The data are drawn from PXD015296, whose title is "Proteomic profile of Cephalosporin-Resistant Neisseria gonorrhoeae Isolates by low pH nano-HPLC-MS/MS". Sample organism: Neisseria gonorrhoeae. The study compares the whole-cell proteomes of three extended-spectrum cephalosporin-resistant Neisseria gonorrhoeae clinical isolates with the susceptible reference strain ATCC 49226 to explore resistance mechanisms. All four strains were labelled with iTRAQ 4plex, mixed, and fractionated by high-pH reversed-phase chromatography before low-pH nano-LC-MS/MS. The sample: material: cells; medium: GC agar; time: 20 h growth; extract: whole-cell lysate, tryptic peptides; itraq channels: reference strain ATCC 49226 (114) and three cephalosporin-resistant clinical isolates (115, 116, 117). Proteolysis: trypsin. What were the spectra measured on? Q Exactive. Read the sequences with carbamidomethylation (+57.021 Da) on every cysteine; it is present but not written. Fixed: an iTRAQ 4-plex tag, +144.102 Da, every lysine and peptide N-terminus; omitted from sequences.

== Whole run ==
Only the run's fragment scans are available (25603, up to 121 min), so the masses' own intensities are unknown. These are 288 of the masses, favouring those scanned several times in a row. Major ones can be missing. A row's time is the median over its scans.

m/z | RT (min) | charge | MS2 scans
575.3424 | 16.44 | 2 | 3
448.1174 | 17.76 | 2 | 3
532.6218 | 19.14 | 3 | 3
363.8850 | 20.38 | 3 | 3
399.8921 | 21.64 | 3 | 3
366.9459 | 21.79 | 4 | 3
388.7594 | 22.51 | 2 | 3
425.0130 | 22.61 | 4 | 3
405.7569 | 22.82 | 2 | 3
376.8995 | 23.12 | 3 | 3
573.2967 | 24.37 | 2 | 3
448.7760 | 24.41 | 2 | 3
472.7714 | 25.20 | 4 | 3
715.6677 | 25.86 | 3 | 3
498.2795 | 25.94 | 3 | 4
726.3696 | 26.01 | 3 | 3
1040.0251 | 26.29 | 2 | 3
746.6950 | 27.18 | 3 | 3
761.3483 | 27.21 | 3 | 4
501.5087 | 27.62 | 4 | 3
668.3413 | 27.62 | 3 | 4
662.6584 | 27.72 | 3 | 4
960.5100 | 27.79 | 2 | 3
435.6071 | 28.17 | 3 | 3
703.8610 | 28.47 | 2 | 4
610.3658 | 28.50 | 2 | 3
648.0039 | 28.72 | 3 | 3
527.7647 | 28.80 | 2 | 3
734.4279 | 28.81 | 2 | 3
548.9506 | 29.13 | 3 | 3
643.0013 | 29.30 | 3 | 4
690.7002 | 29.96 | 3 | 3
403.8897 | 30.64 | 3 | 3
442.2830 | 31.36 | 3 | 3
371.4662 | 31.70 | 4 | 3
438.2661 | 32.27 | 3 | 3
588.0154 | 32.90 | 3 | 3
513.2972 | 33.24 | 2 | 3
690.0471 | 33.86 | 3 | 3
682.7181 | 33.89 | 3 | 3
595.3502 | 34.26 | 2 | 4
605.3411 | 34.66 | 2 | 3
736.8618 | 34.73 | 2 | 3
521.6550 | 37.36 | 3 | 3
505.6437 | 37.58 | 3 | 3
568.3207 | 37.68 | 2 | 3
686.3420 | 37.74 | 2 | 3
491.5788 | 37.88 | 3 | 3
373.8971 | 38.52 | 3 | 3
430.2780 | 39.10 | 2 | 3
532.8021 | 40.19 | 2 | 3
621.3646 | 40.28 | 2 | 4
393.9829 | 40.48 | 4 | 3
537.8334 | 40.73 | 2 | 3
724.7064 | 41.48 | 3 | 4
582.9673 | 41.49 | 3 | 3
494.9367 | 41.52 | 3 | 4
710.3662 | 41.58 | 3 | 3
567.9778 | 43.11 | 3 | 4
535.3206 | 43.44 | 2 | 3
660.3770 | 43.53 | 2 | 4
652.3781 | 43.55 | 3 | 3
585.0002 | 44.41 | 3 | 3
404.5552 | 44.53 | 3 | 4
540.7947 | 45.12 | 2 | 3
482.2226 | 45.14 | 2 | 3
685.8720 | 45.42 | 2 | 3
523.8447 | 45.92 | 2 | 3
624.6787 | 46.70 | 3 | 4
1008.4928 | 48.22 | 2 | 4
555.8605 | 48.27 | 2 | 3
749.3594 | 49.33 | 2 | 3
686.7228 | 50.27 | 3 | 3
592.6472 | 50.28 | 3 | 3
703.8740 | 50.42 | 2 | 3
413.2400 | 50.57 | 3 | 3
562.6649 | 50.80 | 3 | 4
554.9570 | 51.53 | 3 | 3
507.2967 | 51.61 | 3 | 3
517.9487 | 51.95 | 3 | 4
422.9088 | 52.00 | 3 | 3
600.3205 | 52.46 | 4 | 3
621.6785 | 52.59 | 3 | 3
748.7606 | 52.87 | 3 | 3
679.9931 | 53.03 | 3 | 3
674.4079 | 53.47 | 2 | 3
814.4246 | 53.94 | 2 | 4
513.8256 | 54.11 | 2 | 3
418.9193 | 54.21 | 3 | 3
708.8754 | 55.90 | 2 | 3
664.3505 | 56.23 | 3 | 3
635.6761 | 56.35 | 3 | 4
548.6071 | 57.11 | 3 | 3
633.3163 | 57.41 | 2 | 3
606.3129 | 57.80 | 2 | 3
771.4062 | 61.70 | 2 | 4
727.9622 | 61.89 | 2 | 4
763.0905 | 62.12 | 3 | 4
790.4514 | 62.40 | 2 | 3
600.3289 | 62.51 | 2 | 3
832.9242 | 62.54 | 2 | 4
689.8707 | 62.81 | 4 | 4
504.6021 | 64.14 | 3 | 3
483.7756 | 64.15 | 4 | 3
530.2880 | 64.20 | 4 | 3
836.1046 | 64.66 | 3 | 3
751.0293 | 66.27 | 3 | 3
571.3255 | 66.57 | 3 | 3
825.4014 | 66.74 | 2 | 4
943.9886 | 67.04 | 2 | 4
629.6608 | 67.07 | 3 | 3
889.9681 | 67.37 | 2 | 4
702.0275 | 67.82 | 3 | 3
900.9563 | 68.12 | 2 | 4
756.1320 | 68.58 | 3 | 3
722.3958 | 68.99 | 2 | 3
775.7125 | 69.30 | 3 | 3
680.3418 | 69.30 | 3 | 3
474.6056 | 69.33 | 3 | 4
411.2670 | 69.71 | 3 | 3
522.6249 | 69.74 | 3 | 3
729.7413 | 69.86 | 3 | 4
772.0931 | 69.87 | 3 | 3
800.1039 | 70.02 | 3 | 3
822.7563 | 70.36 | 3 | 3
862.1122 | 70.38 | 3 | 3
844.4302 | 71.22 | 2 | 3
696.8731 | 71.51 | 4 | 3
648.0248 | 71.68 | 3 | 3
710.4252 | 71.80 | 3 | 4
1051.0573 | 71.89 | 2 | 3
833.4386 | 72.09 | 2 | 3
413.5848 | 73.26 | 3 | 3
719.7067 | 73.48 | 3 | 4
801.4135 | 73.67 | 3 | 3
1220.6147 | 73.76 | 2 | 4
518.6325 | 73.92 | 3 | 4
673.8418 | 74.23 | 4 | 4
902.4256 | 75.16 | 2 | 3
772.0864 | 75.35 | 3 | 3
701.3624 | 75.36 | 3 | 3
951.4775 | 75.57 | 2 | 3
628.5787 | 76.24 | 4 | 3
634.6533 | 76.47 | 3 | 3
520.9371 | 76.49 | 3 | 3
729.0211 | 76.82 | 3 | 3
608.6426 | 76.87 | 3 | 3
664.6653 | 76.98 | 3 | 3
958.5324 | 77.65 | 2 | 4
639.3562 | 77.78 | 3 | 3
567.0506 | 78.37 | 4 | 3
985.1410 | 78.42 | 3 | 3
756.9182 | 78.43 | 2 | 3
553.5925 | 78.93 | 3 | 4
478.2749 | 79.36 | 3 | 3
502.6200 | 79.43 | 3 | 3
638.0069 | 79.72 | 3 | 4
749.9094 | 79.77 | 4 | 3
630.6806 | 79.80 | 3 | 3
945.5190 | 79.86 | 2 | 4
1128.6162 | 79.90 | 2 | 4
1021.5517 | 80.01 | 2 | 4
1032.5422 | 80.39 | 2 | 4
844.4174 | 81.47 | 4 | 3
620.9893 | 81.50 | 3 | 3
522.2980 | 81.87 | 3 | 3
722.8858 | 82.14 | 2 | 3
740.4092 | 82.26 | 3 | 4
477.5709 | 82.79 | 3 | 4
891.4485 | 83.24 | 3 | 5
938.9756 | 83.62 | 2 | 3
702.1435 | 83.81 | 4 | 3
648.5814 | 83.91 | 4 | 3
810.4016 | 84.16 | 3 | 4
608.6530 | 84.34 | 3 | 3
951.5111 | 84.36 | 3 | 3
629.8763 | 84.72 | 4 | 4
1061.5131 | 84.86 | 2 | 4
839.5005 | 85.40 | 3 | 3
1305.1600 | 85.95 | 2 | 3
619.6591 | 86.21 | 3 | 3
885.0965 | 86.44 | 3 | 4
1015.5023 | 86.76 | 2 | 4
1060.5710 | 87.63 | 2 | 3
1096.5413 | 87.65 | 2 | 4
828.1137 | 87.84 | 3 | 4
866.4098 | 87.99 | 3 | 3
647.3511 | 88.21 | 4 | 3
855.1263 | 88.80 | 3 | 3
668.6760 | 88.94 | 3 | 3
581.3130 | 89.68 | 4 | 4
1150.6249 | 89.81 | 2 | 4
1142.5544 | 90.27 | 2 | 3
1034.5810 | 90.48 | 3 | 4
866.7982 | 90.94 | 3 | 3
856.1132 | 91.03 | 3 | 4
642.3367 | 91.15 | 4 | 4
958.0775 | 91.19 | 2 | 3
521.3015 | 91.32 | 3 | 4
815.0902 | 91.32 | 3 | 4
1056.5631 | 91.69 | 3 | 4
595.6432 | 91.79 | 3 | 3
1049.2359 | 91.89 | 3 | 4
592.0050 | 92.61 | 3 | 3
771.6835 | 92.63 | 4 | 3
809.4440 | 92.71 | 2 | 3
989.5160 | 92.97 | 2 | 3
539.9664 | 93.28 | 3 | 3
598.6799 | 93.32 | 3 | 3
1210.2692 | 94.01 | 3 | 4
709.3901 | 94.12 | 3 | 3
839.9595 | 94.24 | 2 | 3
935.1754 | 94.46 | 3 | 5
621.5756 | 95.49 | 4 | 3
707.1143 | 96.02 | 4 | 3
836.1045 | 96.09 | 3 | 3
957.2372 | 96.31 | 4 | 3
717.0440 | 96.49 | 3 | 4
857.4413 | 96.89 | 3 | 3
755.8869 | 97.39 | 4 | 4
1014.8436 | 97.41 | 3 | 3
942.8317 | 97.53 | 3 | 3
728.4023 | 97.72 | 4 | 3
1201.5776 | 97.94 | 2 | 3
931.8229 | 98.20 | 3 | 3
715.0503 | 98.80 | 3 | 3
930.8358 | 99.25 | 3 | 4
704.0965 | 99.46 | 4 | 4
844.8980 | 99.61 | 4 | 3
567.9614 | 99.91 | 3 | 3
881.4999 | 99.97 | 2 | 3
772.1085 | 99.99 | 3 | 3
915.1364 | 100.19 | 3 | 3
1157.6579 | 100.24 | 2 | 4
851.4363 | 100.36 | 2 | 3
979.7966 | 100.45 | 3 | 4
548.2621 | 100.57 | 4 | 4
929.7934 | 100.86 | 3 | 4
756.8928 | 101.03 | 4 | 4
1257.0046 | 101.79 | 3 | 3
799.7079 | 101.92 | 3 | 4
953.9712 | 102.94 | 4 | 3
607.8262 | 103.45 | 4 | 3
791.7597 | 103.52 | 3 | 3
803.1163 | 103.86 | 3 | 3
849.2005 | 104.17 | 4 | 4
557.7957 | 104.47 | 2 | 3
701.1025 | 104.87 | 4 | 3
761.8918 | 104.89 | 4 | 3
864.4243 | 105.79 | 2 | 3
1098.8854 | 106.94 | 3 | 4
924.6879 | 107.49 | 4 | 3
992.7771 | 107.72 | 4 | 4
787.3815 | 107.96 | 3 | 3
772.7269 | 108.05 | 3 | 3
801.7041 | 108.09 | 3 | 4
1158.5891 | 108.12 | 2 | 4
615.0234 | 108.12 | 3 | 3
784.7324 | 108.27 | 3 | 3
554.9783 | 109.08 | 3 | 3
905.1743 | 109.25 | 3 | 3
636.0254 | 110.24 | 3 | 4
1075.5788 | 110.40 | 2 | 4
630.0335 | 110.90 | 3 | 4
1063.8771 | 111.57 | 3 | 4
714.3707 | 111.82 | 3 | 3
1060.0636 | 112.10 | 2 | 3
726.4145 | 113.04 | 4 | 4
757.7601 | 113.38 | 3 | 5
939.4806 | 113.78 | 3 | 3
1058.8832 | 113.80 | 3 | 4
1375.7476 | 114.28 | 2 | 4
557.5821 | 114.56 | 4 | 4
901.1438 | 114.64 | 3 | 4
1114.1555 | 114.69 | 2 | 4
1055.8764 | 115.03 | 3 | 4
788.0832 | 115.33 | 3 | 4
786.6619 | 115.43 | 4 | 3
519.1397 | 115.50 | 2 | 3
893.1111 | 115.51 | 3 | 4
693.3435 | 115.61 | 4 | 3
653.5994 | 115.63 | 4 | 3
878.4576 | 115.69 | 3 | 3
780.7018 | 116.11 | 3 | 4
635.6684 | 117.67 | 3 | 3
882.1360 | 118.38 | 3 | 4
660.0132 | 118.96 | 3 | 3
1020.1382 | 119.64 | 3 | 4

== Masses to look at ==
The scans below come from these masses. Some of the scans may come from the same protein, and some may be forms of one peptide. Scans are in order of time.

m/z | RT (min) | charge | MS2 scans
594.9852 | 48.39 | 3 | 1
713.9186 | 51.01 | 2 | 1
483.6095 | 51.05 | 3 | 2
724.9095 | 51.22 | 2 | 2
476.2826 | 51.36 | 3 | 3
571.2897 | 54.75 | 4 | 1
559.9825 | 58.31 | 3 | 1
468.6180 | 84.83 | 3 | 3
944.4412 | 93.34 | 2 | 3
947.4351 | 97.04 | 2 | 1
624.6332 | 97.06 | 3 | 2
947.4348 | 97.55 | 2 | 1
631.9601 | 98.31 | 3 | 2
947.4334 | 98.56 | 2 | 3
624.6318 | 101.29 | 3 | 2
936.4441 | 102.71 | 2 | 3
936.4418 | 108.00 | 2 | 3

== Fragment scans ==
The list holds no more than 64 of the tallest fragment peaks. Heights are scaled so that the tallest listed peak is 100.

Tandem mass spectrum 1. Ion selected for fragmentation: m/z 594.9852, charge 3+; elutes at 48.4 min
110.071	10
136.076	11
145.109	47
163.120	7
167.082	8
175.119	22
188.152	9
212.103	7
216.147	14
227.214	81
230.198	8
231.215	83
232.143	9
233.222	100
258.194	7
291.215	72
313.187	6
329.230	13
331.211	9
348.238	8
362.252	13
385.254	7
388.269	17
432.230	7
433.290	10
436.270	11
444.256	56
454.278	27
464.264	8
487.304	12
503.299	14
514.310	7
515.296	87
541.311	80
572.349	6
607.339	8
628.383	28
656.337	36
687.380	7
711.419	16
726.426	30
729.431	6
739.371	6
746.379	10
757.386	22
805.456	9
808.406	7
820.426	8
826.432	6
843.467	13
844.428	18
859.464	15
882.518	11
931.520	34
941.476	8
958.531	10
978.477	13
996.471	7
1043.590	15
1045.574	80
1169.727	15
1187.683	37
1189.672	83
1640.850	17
What it could be:
1. ALN(deam)AITNPSTNSYK, probability 99%
Fragment matches:
y1 291.215
y2 454.278
y3 541.311
b1 216.147
b2 329.230
b3 444.256
b4 515.296
b5 628.383
b6 729.431
b7 843.467
y2-H2O 436.270
y5-NH3 739.371
b6-H2O 711.419
a1 188.152
a4 487.304
imm Y 136.076
tag ion 145.109

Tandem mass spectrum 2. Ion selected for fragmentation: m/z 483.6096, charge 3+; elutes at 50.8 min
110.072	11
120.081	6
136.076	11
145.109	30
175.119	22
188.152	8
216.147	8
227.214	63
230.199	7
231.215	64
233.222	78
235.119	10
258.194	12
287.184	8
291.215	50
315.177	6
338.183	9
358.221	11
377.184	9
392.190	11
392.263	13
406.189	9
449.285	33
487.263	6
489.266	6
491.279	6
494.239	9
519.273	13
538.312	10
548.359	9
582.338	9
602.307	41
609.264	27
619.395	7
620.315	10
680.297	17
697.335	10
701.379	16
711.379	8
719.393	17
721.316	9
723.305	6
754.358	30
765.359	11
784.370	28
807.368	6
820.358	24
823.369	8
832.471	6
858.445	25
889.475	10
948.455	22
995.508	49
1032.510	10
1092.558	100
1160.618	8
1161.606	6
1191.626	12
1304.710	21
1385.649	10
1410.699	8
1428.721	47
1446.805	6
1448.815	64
What it could be:
1. LVPHFEAPTK, carrying a sodium ion in place of a proton (+21.982 Da) at an undetermined site, probability 90%
Fragment matches:
y1 291.215
y2 392.263
y5 711.379
y6 858.445
y7 995.508
y8 1092.558
y9 1191.626
b1 258.194
b6 889.475
b4-H2O 2+ 287.184
a1 230.199
parent 1448.815
imm H 110.072
imm F 120.081
tag ion 145.109

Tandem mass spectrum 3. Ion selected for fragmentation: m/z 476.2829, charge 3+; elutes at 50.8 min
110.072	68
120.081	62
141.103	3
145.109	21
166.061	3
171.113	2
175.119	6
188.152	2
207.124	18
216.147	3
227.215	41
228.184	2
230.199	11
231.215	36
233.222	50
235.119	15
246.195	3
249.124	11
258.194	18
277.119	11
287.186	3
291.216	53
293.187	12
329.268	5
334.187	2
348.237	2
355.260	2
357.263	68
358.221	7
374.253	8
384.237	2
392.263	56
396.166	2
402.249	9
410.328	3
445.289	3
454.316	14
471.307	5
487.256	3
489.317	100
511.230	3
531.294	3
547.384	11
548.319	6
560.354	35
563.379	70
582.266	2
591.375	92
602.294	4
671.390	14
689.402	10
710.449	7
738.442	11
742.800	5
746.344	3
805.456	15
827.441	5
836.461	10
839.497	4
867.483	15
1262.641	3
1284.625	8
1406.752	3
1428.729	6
Relative to scan 2, this peptide measures about 21.98 Da lighter. Recurring here: scan 2's b1, y1 and y2. Moved by the same mass: that scan's b6 to 867.483, y5 to 689.402, y6 to 836.461.
What it could be:
1. LVPHFEAPTK, probability 99%
Fragment matches:
y1 291.216
y2 392.263
y3 489.317
y4 560.354
y5 689.402
y6 836.461
b1 258.194
b2 357.263
b3 454.316
b4 591.375
b5 738.442
b6 867.483
y2-H2O 374.253
y3-H2O 471.307
y5-H2O 671.390
b4-H2O 2+ 287.186
a1 230.199
a2 329.268
a4 563.379
a5 710.449
a6 839.497
internal PH-CO 207.124
internal PH 235.119
internal FE-CO 249.124
internal FE 277.119
internal VPH 334.187
internal PHFE 511.230
internal PHFEA 582.266
imm H 110.072
imm F 120.081
tag ion 145.109

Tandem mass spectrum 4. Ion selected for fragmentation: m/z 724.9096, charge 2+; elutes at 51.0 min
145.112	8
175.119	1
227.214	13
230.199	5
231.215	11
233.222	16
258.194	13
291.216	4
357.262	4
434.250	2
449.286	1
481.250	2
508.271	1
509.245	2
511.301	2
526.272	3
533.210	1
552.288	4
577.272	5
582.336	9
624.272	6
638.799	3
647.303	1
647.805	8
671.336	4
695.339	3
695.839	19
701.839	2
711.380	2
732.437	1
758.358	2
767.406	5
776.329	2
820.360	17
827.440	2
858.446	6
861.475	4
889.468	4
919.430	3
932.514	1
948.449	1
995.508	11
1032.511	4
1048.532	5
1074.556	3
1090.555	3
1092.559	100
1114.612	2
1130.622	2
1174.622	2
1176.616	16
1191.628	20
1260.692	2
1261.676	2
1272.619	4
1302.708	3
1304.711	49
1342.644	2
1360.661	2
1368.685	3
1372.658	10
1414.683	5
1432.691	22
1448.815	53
Same neutral mass and time as scan 2, whose b6, y5, y6, y7, y8 and y9 recur. So it is probably the same peptide, although on its own this scan gives no match.
What it could be: unassigned

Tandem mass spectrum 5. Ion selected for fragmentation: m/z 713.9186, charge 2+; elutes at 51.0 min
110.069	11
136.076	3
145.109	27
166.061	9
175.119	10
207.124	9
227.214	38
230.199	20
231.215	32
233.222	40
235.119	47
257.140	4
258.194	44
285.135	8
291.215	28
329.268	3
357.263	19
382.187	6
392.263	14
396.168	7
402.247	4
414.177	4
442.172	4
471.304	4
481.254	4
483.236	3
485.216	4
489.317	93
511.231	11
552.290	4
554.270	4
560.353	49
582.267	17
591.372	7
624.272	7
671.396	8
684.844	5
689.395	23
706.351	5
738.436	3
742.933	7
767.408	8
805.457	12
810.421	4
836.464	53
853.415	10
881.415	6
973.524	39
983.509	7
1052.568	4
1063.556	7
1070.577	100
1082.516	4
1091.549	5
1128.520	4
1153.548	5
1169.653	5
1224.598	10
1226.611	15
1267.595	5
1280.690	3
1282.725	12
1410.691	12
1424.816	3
Same neutral mass as scan 3, in a different charge state and at about the same time. Recurring here: that scan's b4, b5, y1, y2, y3, y4, y5 and y6.
What it could be:
1. LVPHFEAPTK, probability 99%
Fragment matches:
y1 291.215
y2 392.263
y3 489.317
y4 560.353
y5 689.395
y6 836.464
y7 973.524
y8 1070.577
y9 1169.653
b1 258.194
b2 357.263
b4 591.372
b5 738.436
y3-H2O 471.304
y8-H2O 1052.568
a1 230.199
a2 329.268
internal PH-CO 207.124
internal PH 235.119
internal HF-CO 257.140
internal HF 285.135
internal PHF 382.187
internal HFE-H2O 396.168
internal HFE 414.177
internal VPHF 481.254
internal HFEA 485.216
internal PHFE 511.231
internal PHFEA 582.267
imm H 110.069
tag ion 145.109

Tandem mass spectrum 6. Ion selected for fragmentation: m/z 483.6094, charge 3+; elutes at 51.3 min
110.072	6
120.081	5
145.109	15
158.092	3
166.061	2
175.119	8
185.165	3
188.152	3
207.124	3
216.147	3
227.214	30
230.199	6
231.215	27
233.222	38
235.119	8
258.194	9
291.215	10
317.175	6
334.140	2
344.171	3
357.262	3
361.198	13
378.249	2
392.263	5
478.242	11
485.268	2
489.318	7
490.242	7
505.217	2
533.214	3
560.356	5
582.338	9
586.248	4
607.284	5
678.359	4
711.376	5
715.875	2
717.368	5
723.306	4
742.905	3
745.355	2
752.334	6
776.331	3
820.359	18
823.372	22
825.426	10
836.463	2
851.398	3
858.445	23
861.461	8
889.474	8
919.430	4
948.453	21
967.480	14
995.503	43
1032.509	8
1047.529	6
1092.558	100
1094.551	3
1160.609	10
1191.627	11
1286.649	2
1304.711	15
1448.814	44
The same precursor as scan 2. The peaks in common include that scan's b6, y1, y2, y5, y6, y7, y8 and y9.
What it could be:
1. LVPHFEAPTK plus a sodium ion in place of a proton (+21.982 Da), site not determined, probability 90%
Fragment matches:
y1 291.215
y2 392.263
y3 489.318
y4 560.356
y5 711.376
y6 858.445
y7 995.503
y8 1092.558
y9 1191.627
b1 258.194
b2 357.262
b6 889.474
a1 230.199
parent 1448.814
internal PHFE(na) 533.214
imm H 110.072
imm F 120.081
tag ion 145.109

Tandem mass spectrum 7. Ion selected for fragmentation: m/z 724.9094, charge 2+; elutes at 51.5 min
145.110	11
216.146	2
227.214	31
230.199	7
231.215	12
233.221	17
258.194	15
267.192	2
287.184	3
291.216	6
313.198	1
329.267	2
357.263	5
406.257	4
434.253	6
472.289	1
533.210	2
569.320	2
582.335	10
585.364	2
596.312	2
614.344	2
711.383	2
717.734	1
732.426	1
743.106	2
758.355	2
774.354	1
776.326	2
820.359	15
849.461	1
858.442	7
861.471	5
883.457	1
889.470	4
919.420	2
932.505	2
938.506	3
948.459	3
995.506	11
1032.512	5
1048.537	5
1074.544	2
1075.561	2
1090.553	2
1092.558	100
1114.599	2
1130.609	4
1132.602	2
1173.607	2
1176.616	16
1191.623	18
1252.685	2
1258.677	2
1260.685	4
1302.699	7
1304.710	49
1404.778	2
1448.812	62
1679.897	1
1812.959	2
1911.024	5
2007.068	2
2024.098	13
The same neutral mass and time as scan 2, whose b6, y5, y6, y7, y8 and y9 recur. So it is probably the same peptide, though this scan can't settle it alone.
What it could be: no reliable match

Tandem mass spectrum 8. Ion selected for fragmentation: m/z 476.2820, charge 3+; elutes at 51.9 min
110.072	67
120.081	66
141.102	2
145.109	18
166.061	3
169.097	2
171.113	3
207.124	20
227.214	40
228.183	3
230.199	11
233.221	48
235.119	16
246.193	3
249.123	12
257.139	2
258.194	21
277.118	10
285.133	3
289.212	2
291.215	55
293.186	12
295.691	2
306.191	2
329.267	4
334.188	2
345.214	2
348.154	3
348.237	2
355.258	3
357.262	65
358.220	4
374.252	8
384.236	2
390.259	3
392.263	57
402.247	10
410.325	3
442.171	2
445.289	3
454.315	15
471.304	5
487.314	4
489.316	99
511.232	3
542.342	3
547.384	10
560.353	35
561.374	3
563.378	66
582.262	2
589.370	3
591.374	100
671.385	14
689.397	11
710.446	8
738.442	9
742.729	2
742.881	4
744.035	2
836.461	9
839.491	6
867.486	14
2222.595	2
Same neutral mass as scan 5, at another charge. Shared peaks include that scan's b4, b5, y1, y2, y3, y4, y5 and y6.
What it could be:
1. LVPHFEAPTK, probability 99%
Fragment matches:
y1 291.215
y2 392.263
y3 489.316
y4 560.353
y5 689.397
y6 836.461
b1 258.194
b2 357.262
b3 454.315
b4 591.374
b5 738.442
b6 867.486
y2-H2O 374.252
y3-H2O 471.304
y4-H2O 542.342
y5-H2O 671.385
a1 230.199
a2 329.267
a4 563.378
a5 710.446
a6 839.491
internal AP-CO 141.102
internal AP 169.097
internal PH-CO 207.124
internal PH 235.119
internal FE-CO 249.123
internal HF-CO 257.139
internal FE 277.118
internal HF 285.133
internal VPH 334.188
internal FEA 348.154
internal PHFE 511.232
imm H 110.072
imm F 120.081
tag ion 145.109

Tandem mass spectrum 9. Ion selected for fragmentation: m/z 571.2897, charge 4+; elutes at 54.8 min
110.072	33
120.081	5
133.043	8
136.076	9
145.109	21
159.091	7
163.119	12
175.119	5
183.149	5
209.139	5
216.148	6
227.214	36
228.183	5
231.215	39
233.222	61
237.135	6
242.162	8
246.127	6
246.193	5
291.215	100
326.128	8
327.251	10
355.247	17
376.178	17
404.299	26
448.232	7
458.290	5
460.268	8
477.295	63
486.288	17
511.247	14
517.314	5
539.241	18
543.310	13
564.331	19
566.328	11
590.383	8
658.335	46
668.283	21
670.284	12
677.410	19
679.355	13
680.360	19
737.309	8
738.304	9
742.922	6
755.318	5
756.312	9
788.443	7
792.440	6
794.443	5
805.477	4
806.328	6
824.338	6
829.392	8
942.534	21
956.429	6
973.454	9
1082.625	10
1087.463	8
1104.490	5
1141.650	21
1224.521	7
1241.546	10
What it could be:
1. PIMGDNGSGMHVHQSIWK, probability 99%
Fragment matches:
y1 291.215
y2 477.295
y3 590.383
y4 677.410
y5 805.477
y6 942.534
b1 242.162
b2 355.247
b3 486.288
b4 543.310
b5 658.335
b7 829.392
b9 973.454
b10 1104.490
b11 1241.546
y2-NH3 460.268
y5-NH3 788.443
b9-NH3 956.429
b10-NH3 1087.463
b11-NH3 1224.521
a2 327.251
a3 458.290
internal HV-CO 209.139
internal HV 237.135
internal GMH 326.128
imm H 110.072
imm W 159.091
tag ion 145.109

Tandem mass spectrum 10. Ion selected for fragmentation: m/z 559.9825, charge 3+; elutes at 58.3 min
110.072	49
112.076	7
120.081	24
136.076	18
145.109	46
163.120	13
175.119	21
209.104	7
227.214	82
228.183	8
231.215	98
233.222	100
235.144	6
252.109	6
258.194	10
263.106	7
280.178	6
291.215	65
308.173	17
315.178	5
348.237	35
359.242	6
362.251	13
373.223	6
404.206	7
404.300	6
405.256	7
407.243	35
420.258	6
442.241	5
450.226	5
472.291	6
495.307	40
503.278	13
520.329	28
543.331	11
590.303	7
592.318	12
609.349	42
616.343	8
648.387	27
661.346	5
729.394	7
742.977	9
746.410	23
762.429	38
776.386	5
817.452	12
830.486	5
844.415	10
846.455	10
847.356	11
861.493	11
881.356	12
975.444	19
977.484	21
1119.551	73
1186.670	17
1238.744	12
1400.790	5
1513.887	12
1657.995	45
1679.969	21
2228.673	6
What it could be:
1. YVIQNVAHNFGK, probability 99%
Fragment matches:
y1 291.215
y2 348.237
y3 495.307
y4 609.349
y5 746.410
y6 817.452
b1 308.173
b2 407.243
b3 520.329
b4 648.387
b5 762.429
b6 861.493
b9 2+ 592.318
a1 280.178
imm H 110.072
imm F 120.081
imm Y 136.076
tag ion 145.109

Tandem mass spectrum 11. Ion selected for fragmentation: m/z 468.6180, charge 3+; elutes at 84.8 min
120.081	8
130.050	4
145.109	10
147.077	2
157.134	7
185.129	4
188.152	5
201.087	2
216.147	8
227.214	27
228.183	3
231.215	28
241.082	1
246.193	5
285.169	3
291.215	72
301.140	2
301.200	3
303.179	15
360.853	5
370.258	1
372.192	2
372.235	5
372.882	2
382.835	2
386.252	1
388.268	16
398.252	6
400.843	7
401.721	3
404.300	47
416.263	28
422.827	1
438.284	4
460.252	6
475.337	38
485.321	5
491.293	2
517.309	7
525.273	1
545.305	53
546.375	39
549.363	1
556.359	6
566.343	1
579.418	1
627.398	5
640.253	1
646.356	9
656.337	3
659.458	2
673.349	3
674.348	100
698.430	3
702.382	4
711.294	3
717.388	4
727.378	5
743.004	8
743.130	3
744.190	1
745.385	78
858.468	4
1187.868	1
What it could be:
1. ASLEEALAALK, probability 99%
Fragment matches:
y1 291.215
y2 404.300
y3 475.337
y4 546.375
y5 659.458
b1 216.147
b2 303.179
b3 416.263
b4 545.305
b5 674.348
b6 745.385
b7 858.468
b2-H2O 285.169
b3-H2O 398.252
b5-H2O 656.337
b6-H2O 727.378
a1 188.152
a3 388.268
a4 517.309
a5 646.356
a6 717.388
internal AL-CO 157.134
internal AL 185.129
internal EA 201.087
tag ion 145.109

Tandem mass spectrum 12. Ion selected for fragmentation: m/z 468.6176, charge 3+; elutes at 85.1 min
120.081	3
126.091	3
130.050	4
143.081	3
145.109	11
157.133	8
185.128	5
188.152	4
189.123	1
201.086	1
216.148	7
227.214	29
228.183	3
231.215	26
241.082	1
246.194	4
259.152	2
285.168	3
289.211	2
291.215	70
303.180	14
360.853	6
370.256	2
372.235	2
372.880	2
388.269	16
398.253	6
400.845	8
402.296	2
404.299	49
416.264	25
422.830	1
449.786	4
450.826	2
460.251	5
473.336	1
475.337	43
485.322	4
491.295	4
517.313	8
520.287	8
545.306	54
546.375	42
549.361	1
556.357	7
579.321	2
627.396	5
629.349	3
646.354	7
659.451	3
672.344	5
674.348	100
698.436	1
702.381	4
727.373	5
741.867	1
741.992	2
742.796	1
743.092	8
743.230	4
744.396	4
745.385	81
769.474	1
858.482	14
Same precursor as scan 11 and at about the same time. Shared peaks include scan 11's b3, b4, b5, b6, y1, y2, y3 and y4.
What it could be:
1. ASLEEALAALK, probability 99%
Fragment matches:
y1 291.215
y2 404.299
y3 475.337
y4 546.375
b1 216.148
b2 303.180
b3 416.264
b4 545.306
b5 674.348
b6 745.385
b2-H2O 285.168
b3-H2O 398.253
b6-H2O 727.373
a1 188.152
a3 388.269
a4 517.313
a5 646.354
internal AA 143.081
internal AL-CO 157.133
internal AL 185.128
internal EA 201.086
tag ion 145.109

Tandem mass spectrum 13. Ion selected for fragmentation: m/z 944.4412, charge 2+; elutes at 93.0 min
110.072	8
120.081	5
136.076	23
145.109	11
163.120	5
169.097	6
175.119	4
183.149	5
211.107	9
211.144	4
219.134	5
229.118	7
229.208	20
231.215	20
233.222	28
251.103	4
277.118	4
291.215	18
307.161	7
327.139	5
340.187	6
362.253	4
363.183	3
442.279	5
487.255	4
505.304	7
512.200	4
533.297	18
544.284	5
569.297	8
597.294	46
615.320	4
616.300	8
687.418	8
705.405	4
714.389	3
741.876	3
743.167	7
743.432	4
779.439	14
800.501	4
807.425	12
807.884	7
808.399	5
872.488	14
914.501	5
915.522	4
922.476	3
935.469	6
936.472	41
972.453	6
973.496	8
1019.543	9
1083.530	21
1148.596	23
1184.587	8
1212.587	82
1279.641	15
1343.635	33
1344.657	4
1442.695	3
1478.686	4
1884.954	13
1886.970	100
What it could be:
1. M(ox)APHPLEFEMYYSL, probability 99%
Fragment matches:
y2 219.134
b2 363.183
b4 597.294
b6 807.425
b7 936.472
b8 1083.530
b9 1212.587
b10 1343.635
b4-CH4SO 533.297
b6-CH4SO 743.432
b8-CH4SO 1019.543
b11-CH4SO 1442.695
a4 569.297
a6 779.439
a9 1184.587
internal PLE 340.187
internal PLEF 487.255
internal PLEFE 616.300
imm H 110.072
imm F 120.081
imm Y 136.076
tag ion 145.109

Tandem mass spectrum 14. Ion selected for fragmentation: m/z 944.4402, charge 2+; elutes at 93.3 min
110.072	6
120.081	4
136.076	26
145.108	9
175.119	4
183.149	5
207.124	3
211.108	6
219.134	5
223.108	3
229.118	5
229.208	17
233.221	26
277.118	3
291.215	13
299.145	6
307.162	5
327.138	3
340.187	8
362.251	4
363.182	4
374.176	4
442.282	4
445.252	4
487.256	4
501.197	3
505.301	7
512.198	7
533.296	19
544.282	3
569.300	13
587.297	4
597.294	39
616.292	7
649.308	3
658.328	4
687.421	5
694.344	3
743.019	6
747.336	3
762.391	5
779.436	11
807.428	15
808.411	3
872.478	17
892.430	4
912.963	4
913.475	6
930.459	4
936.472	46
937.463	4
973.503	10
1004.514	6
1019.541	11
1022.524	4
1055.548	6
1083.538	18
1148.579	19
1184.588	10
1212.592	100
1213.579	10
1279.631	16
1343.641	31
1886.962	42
Same precursor as scan 13 and at about the same time. Recurring here: scan 13's b2, b4, b6, b7, b8, b9, b10 and y2.
What it could be:
1. M(ox)APHPLEFEMYYSL, probability 99%
Fragment matches:
y2 219.134
b2 363.182
b4 597.294
b5 694.344
b6 807.428
b7 936.472
b8 1083.538
b9 1212.592
b10 1343.641
b4-CH4SO 533.296
b7-CH4SO 872.478
b8-CH4SO 1019.541
b9-CH4SO 1148.579
b10-CH4SO 1279.631
a4 569.300
a6 779.436
a8 1055.548
a9 1184.588
internal EF 277.118
internal PLE 340.187
internal PLEF 487.256
internal PLEFEM 747.336
imm H 110.072
imm F 120.081
imm Y 136.076
tag ion 145.108

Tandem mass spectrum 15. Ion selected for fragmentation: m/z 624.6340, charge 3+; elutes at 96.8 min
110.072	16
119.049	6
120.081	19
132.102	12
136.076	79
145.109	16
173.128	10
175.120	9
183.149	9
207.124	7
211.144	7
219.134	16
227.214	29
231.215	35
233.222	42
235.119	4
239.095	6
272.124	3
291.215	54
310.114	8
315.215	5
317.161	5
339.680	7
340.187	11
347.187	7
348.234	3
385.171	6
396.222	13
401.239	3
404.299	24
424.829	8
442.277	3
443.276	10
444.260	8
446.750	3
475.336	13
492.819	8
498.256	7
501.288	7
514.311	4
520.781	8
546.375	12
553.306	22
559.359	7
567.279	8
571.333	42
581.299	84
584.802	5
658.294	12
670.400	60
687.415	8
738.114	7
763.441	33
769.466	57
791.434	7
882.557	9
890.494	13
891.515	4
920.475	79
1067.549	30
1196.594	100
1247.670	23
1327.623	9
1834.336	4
Relative to scan 14, this peptide measures about 15.99 Da lighter. Shared peaks include that scan's y2. Shifted by that mass: scan 14's b2 to 347.187, b4 to 581.299, b6 to 791.434, b7 to 920.475, b8 to 1067.549.
What it could be:
1. MAPHPLEFEMYYSL, probability 99%
Fragment matches:
y1 132.102
y2 219.134
b2 347.187
b4 581.299
b5 2+ 339.680
b6 791.434
b6 2+ 396.222
b7 920.475
b8 1067.549
b9 1196.594
b10 1327.623
y5-H2O 658.294
a4 553.306
a6 763.441
internal PL-CO 183.149
internal PH-CO 207.124
internal PL 211.144
internal PH 235.119
internal PLE 340.187
imm H 110.072
imm F 120.081
imm Y 136.076
tag ion 145.109

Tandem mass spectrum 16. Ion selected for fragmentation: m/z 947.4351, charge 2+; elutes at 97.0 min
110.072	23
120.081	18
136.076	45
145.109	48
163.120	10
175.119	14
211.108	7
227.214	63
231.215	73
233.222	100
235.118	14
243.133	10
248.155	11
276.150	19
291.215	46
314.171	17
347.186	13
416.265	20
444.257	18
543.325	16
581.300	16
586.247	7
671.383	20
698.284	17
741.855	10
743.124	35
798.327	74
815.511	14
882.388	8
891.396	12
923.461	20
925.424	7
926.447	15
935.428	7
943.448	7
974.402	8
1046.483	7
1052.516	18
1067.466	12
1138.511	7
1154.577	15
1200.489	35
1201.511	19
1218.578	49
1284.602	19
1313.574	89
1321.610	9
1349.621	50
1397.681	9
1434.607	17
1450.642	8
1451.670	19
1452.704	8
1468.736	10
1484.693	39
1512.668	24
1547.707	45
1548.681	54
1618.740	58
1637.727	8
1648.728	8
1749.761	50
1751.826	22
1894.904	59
Relative to scan 15, this peptide measures about 21.98 Da heavier. Recurring here: that scan's b2 and b4. Moved by the same mass: scan 15's b9 to 1218.578, b10 to 1349.621.
What it could be:
1. MAPHPLEFEMYYSL and a sodium ion in place of a proton (+21.982 Da), position not fixed by the fragments, probability 90%
Fragment matches:
y10 1313.574
y11 1450.642
y12 1547.707
y13 1618.740
b1 276.150
b2 347.186
b4 581.300
b9 1218.578
b10 1349.621
b11 1512.668
a1 248.155
a11 1484.693
imm H 110.072
imm F 120.081
imm Y 136.076
tag ion 145.109

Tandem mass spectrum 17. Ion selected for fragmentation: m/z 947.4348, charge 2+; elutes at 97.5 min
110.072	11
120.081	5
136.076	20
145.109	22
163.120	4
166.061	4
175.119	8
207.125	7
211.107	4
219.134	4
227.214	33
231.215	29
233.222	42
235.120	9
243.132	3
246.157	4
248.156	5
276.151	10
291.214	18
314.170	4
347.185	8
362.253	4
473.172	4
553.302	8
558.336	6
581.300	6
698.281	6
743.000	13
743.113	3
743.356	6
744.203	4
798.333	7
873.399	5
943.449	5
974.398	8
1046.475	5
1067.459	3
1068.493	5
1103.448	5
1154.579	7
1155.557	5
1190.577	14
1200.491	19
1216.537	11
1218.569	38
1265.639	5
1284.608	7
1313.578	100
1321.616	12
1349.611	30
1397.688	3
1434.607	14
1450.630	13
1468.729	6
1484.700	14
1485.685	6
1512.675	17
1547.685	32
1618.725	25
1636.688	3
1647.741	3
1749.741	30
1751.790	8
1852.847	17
Same precursor as scan 16. Recurring here: that scan's b4, b9, b10, b11, y10, y11, y12 and y13.
What it could be:
1. MAPHPLEFEMYYSL with a sodium ion in place of a proton (+21.982 Da); the site is not settled, probability 90%
Fragment matches:
y2 219.134
y8 1103.448
y9 1216.537
y10 1313.578
y11 1450.630
y12 1547.685
y13 1618.725
b1 276.151
b2 347.185
b4 581.300
b9 1218.569
b10 1349.611
b11 1512.675
a1 248.156
a4 553.302
a9 1190.577
a10 1321.616
internal PH-CO 207.125
internal PH 235.120
imm H 110.072
imm F 120.081
imm Y 136.076
tag ion 145.109

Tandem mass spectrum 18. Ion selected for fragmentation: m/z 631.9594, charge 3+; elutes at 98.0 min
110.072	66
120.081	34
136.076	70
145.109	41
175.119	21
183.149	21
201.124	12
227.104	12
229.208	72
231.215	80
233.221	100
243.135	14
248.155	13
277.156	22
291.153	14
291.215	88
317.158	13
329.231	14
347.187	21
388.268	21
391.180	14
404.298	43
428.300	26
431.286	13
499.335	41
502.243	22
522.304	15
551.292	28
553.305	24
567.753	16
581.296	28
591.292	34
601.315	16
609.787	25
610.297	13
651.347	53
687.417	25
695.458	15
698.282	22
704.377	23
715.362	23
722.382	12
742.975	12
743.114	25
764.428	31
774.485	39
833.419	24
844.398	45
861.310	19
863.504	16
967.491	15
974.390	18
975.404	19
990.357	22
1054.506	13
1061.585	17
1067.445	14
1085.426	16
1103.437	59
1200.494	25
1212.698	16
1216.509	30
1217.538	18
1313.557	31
What it could be:
1. MAPHPLEFEMYYSL + a sodium ion in place of a proton (+21.982 Da) (site open), probability 40%
Fragment matches:
y7 974.390
y8 1103.437
y9 1216.509
y10 1313.557
b2 347.187
b4 581.296
b4 2+ 291.153
b9 2+ 609.787
y2-H2O 201.124
y8-H2O 1085.426
a1 248.155
a4 553.305
imm H 110.072
imm F 120.081
imm Y 136.076
tag ion 145.109

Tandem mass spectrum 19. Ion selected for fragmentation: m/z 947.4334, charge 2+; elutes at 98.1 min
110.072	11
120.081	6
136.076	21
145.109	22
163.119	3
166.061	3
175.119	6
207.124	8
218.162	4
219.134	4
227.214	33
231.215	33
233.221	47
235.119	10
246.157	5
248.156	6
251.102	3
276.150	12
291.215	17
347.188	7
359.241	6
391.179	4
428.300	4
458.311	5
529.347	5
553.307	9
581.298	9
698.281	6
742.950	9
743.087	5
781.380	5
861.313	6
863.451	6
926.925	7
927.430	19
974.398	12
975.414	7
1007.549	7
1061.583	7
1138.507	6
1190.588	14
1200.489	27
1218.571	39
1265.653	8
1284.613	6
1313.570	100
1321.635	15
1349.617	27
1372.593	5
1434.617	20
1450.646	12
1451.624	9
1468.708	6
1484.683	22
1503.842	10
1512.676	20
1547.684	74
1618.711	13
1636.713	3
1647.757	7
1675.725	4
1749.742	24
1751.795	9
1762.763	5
The same precursor as scan 17. A modification may sit on another residue here, which would move the fragments between the two sites. Shared peaks include scan 17's b9, b10, b11, y2, y10, y11, y12 and y13.
What it could be:
1. MAPHPLEFEMYYSL with a sodium ion in place of a proton (+21.982 Da); the site is not settled, probability 90%
Fragment matches:
y2 219.134
y7 974.398
y10 1313.570
y11 1450.646
y12 1547.684
y13 1618.711
b1 276.150
b2 347.188
b4 581.298
b9 1218.571
b10 1349.617
b11 1512.676
b12 1675.725
b13 1762.763
a1 248.156
a4 553.307
a11 1484.683
internal PH-CO 207.124
internal PH 235.119
internal YS 251.102
imm H 110.072
imm F 120.081
imm Y 136.076
tag ion 145.109

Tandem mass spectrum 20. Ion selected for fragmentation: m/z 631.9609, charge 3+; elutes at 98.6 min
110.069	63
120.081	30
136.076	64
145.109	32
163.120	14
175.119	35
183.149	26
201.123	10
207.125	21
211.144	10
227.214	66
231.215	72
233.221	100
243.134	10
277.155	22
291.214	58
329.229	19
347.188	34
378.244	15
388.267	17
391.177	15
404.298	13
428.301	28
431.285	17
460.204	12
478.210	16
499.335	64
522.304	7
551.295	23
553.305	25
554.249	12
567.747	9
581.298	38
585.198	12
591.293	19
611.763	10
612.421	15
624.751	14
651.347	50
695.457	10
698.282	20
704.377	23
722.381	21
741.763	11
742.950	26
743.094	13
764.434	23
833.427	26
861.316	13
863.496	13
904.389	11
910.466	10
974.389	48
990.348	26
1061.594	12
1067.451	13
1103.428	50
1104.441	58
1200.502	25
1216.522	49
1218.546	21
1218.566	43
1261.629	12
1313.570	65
What it could be:
1. MAPHPLEFEMYYSL and a sodium ion in place of a proton (+21.982 Da), position not fixed by the fragments, probability 40%
Fragment matches:
y7 974.389
y8 1103.428
y9 1216.522
y10 1313.570
b2 347.188
b4 581.298
b9 1218.566
y2-H2O 201.123
a4 553.305
imm H 110.069
imm F 120.081
imm Y 136.076
tag ion 145.109
y8 13C 1104.441

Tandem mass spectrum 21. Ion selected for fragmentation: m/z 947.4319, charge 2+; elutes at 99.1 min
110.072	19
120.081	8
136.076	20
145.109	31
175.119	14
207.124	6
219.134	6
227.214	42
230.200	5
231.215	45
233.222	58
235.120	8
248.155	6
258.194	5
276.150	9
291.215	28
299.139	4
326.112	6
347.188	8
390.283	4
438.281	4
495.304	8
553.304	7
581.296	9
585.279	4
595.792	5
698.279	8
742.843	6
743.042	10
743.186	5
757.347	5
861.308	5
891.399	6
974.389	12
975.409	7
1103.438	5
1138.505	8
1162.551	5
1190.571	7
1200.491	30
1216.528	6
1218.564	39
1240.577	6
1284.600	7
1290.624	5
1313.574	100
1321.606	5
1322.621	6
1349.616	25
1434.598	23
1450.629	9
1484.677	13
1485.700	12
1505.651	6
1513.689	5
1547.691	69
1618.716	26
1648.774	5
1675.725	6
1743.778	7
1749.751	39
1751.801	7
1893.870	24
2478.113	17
The same precursor as scan 19. Shared peaks include scan 19's b10, b12, y2, y7, y10, y11, y12 and y13.
What it could be:
1. MAPHPLEFEMYYSL, carrying a sodium ion in place of a proton (+21.982 Da) at an undetermined site, probability 90%
Fragment matches:
y2 219.134
y7 974.389
y8 1103.438
y9 1216.528
y10 1313.574
y11 1450.629
y12 1547.691
y13 1618.716
b1 276.150
b2 347.188
b4 581.296
b9 1218.564
b10 1349.616
b12 1675.725
a1 248.155
a4 553.304
a9 1190.571
parent 1893.870
internal PH-CO 207.124
internal PH 235.120
imm H 110.072
imm F 120.081
imm Y 136.076
tag ion 145.109

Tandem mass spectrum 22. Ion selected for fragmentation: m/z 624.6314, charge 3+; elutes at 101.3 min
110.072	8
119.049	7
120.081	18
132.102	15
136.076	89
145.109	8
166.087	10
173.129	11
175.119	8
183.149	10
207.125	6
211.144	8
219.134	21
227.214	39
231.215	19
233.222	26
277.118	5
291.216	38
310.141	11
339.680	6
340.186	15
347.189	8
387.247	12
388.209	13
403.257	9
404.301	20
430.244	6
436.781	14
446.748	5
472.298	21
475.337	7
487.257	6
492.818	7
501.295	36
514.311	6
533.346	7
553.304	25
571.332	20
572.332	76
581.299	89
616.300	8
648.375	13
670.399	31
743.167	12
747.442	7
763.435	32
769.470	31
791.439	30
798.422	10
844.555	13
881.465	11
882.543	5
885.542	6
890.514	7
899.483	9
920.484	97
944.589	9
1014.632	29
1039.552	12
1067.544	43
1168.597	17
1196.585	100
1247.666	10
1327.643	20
The same precursor as scan 15, but 4 min later. Shared peaks include that scan's b5 2+, b6, b7, b8, b9, b10, y1 and y2.
What it could be:
1. MAPHPLEFEMYYSL, probability 99%
Fragment matches:
y1 132.102
y2 219.134
b2 347.189
b4 581.299
b5 2+ 339.680
b6 791.439
b7 920.484
b8 1067.544
b9 1196.585
b10 1327.643
a4 553.304
a8 1039.552
a9 1168.597
internal PL-CO 183.149
internal PL 211.144
internal EF 277.118
internal PLE 340.186
internal PLEF 487.257
internal PLEFE 616.300
imm H 110.072
imm F 120.081
imm Y 136.076
tag ion 145.109
Probable second peptide in the scan: GIQAGVVLVSGAEAAIK (3+), giving y1 291.216, y2 404.301, y3 475.337, b4 514.311, b5 571.332, b6 670.399, b7 769.470, y8 890.514

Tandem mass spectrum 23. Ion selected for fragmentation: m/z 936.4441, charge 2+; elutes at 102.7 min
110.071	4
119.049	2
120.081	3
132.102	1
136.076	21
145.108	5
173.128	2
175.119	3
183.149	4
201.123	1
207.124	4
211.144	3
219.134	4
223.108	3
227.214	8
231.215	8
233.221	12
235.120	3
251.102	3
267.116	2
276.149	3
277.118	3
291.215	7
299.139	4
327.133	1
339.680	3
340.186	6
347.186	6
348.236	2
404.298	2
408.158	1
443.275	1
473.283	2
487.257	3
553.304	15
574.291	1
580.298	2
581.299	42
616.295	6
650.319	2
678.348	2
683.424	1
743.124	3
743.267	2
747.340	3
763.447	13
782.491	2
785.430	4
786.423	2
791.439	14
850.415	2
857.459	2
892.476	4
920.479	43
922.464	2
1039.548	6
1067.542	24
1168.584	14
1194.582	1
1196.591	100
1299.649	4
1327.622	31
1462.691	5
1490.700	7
Same neutral mass as scan 22, in a different charge state. The peaks in common include scan 22's b4, b6, b7, b8, b9, b10, y1 and y2.
What it could be:
1. MAPHPLEFEMYYSL, probability 99%
Fragment matches:
y1 132.102
y2 219.134
b1 276.149
b2 347.186
b4 581.299
b5 678.348
b6 791.439
b7 920.479
b8 1067.542
b9 1196.591
b10 1327.622
b11 1490.700
y2-H2O 201.123
a4 553.304
a8 1039.548
a11 1462.691
internal PL-CO 183.149
internal PH-CO 207.124
internal PL 211.144
internal YS-CO 223.108
internal PH 235.120
internal YS 251.102
internal EF 277.118
internal YY-CO 299.139
internal YY 327.133
internal PLE 340.186
internal FEM 408.158
internal PLEF 487.257
internal PLEFE 616.295
internal PLEFEM 747.340
imm H 110.071
imm F 120.081
imm Y 136.076
tag ion 145.108

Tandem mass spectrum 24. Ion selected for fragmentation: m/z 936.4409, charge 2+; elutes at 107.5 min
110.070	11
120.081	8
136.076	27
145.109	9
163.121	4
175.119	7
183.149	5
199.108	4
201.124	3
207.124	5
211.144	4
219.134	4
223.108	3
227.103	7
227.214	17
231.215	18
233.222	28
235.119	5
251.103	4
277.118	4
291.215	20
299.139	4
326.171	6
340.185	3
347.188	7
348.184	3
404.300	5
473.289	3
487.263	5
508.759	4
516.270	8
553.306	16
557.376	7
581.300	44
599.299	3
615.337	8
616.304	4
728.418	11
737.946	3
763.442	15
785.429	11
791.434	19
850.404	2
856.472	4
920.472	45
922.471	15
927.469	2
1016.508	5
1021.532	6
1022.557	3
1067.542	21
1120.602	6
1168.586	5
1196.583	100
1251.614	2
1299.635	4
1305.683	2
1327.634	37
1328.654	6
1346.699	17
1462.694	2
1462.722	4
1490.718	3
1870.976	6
The same neutral mass as scan 22, in a different charge state, but 6 min later. Shared peaks include that scan's b2, b4, b6, b7, b8, b9, b10 and y2.
What it could be:
1. MAPHPLEFEMYYSL, probability 99%
Fragment matches:
y2 219.134
b2 347.188
b4 581.300
b6 791.434
b7 920.472
b8 1067.542
b9 1196.583
b10 1327.634
b11 1490.718
y2-H2O 201.124
a4 553.306
a6 763.442
a9 1168.586
a10 1299.635
a11 1462.694
internal PL-CO 183.149
internal PH-CO 207.124
internal PL 211.144
internal YS-CO 223.108
internal PH 235.119
internal YS 251.103
internal EF 277.118
internal PLE 340.185
imm H 110.070
imm F 120.081
imm Y 136.076
tag ion 145.109

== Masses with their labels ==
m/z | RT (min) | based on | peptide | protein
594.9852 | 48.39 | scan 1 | ALN(deam)AITNPSTNSYK | glnA
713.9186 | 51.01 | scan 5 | LVPHFEAPTK | glnA
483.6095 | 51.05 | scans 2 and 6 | LVPHFEAPTK, carrying a sodium ion in place of a proton (+21.982 Da) at an undetermined site | glnA
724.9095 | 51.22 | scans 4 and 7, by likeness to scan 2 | LVPHFEAPTK and a sodium ion in place of a proton (+21.982 Da), position not fixed by the fragments | glnA
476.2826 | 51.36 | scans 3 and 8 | LVPHFEAPTK | glnA
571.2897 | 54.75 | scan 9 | PIMGDNGSGMHVHQSIWK | glnA
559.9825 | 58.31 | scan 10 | YVIQNVAHNFGK | glnA
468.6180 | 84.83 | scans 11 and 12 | ASLEEALAALK | glnA
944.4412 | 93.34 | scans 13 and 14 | M(ox)APHPLEFEMYYSL | glnA
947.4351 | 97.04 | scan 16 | MAPHPLEFEMYYSL with a sodium ion in place of a proton (+21.982 Da) (unlocalised) | glnA
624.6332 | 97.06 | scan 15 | MAPHPLEFEMYYSL | glnA
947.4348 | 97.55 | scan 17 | MAPHPLEFEMYYSL plus a sodium ion in place of a proton (+21.982 Da), site not determined | glnA
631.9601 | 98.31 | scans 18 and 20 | MAPHPLEFEMYYSL with a sodium ion in place of a proton (+21.982 Da) (unlocalised) (only a guess) | glnA, if the peptide is right
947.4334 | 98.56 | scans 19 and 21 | MAPHPLEFEMYYSL + a sodium ion in place of a proton (+21.982 Da) (site open) | glnA
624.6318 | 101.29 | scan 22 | MAPHPLEFEMYYSL | glnA
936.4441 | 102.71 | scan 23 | MAPHPLEFEMYYSL | glnA
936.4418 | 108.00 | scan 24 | MAPHPLEFEMYYSL | glnA

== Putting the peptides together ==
- Scans 1, 2, 3, 5, 6, 8, 9, 10, 11, 12, 13, 14, 15, 16, 17, 19, 21, 22, 23 and 24: 6 peptides of Glutamine synthetase (glnA, P25821). These scans cover residues 244-255, 263-280, 311-324, 326-335, 416-426 and 459-472 of its 472 residues. Scans 18 and 20 may belong here too.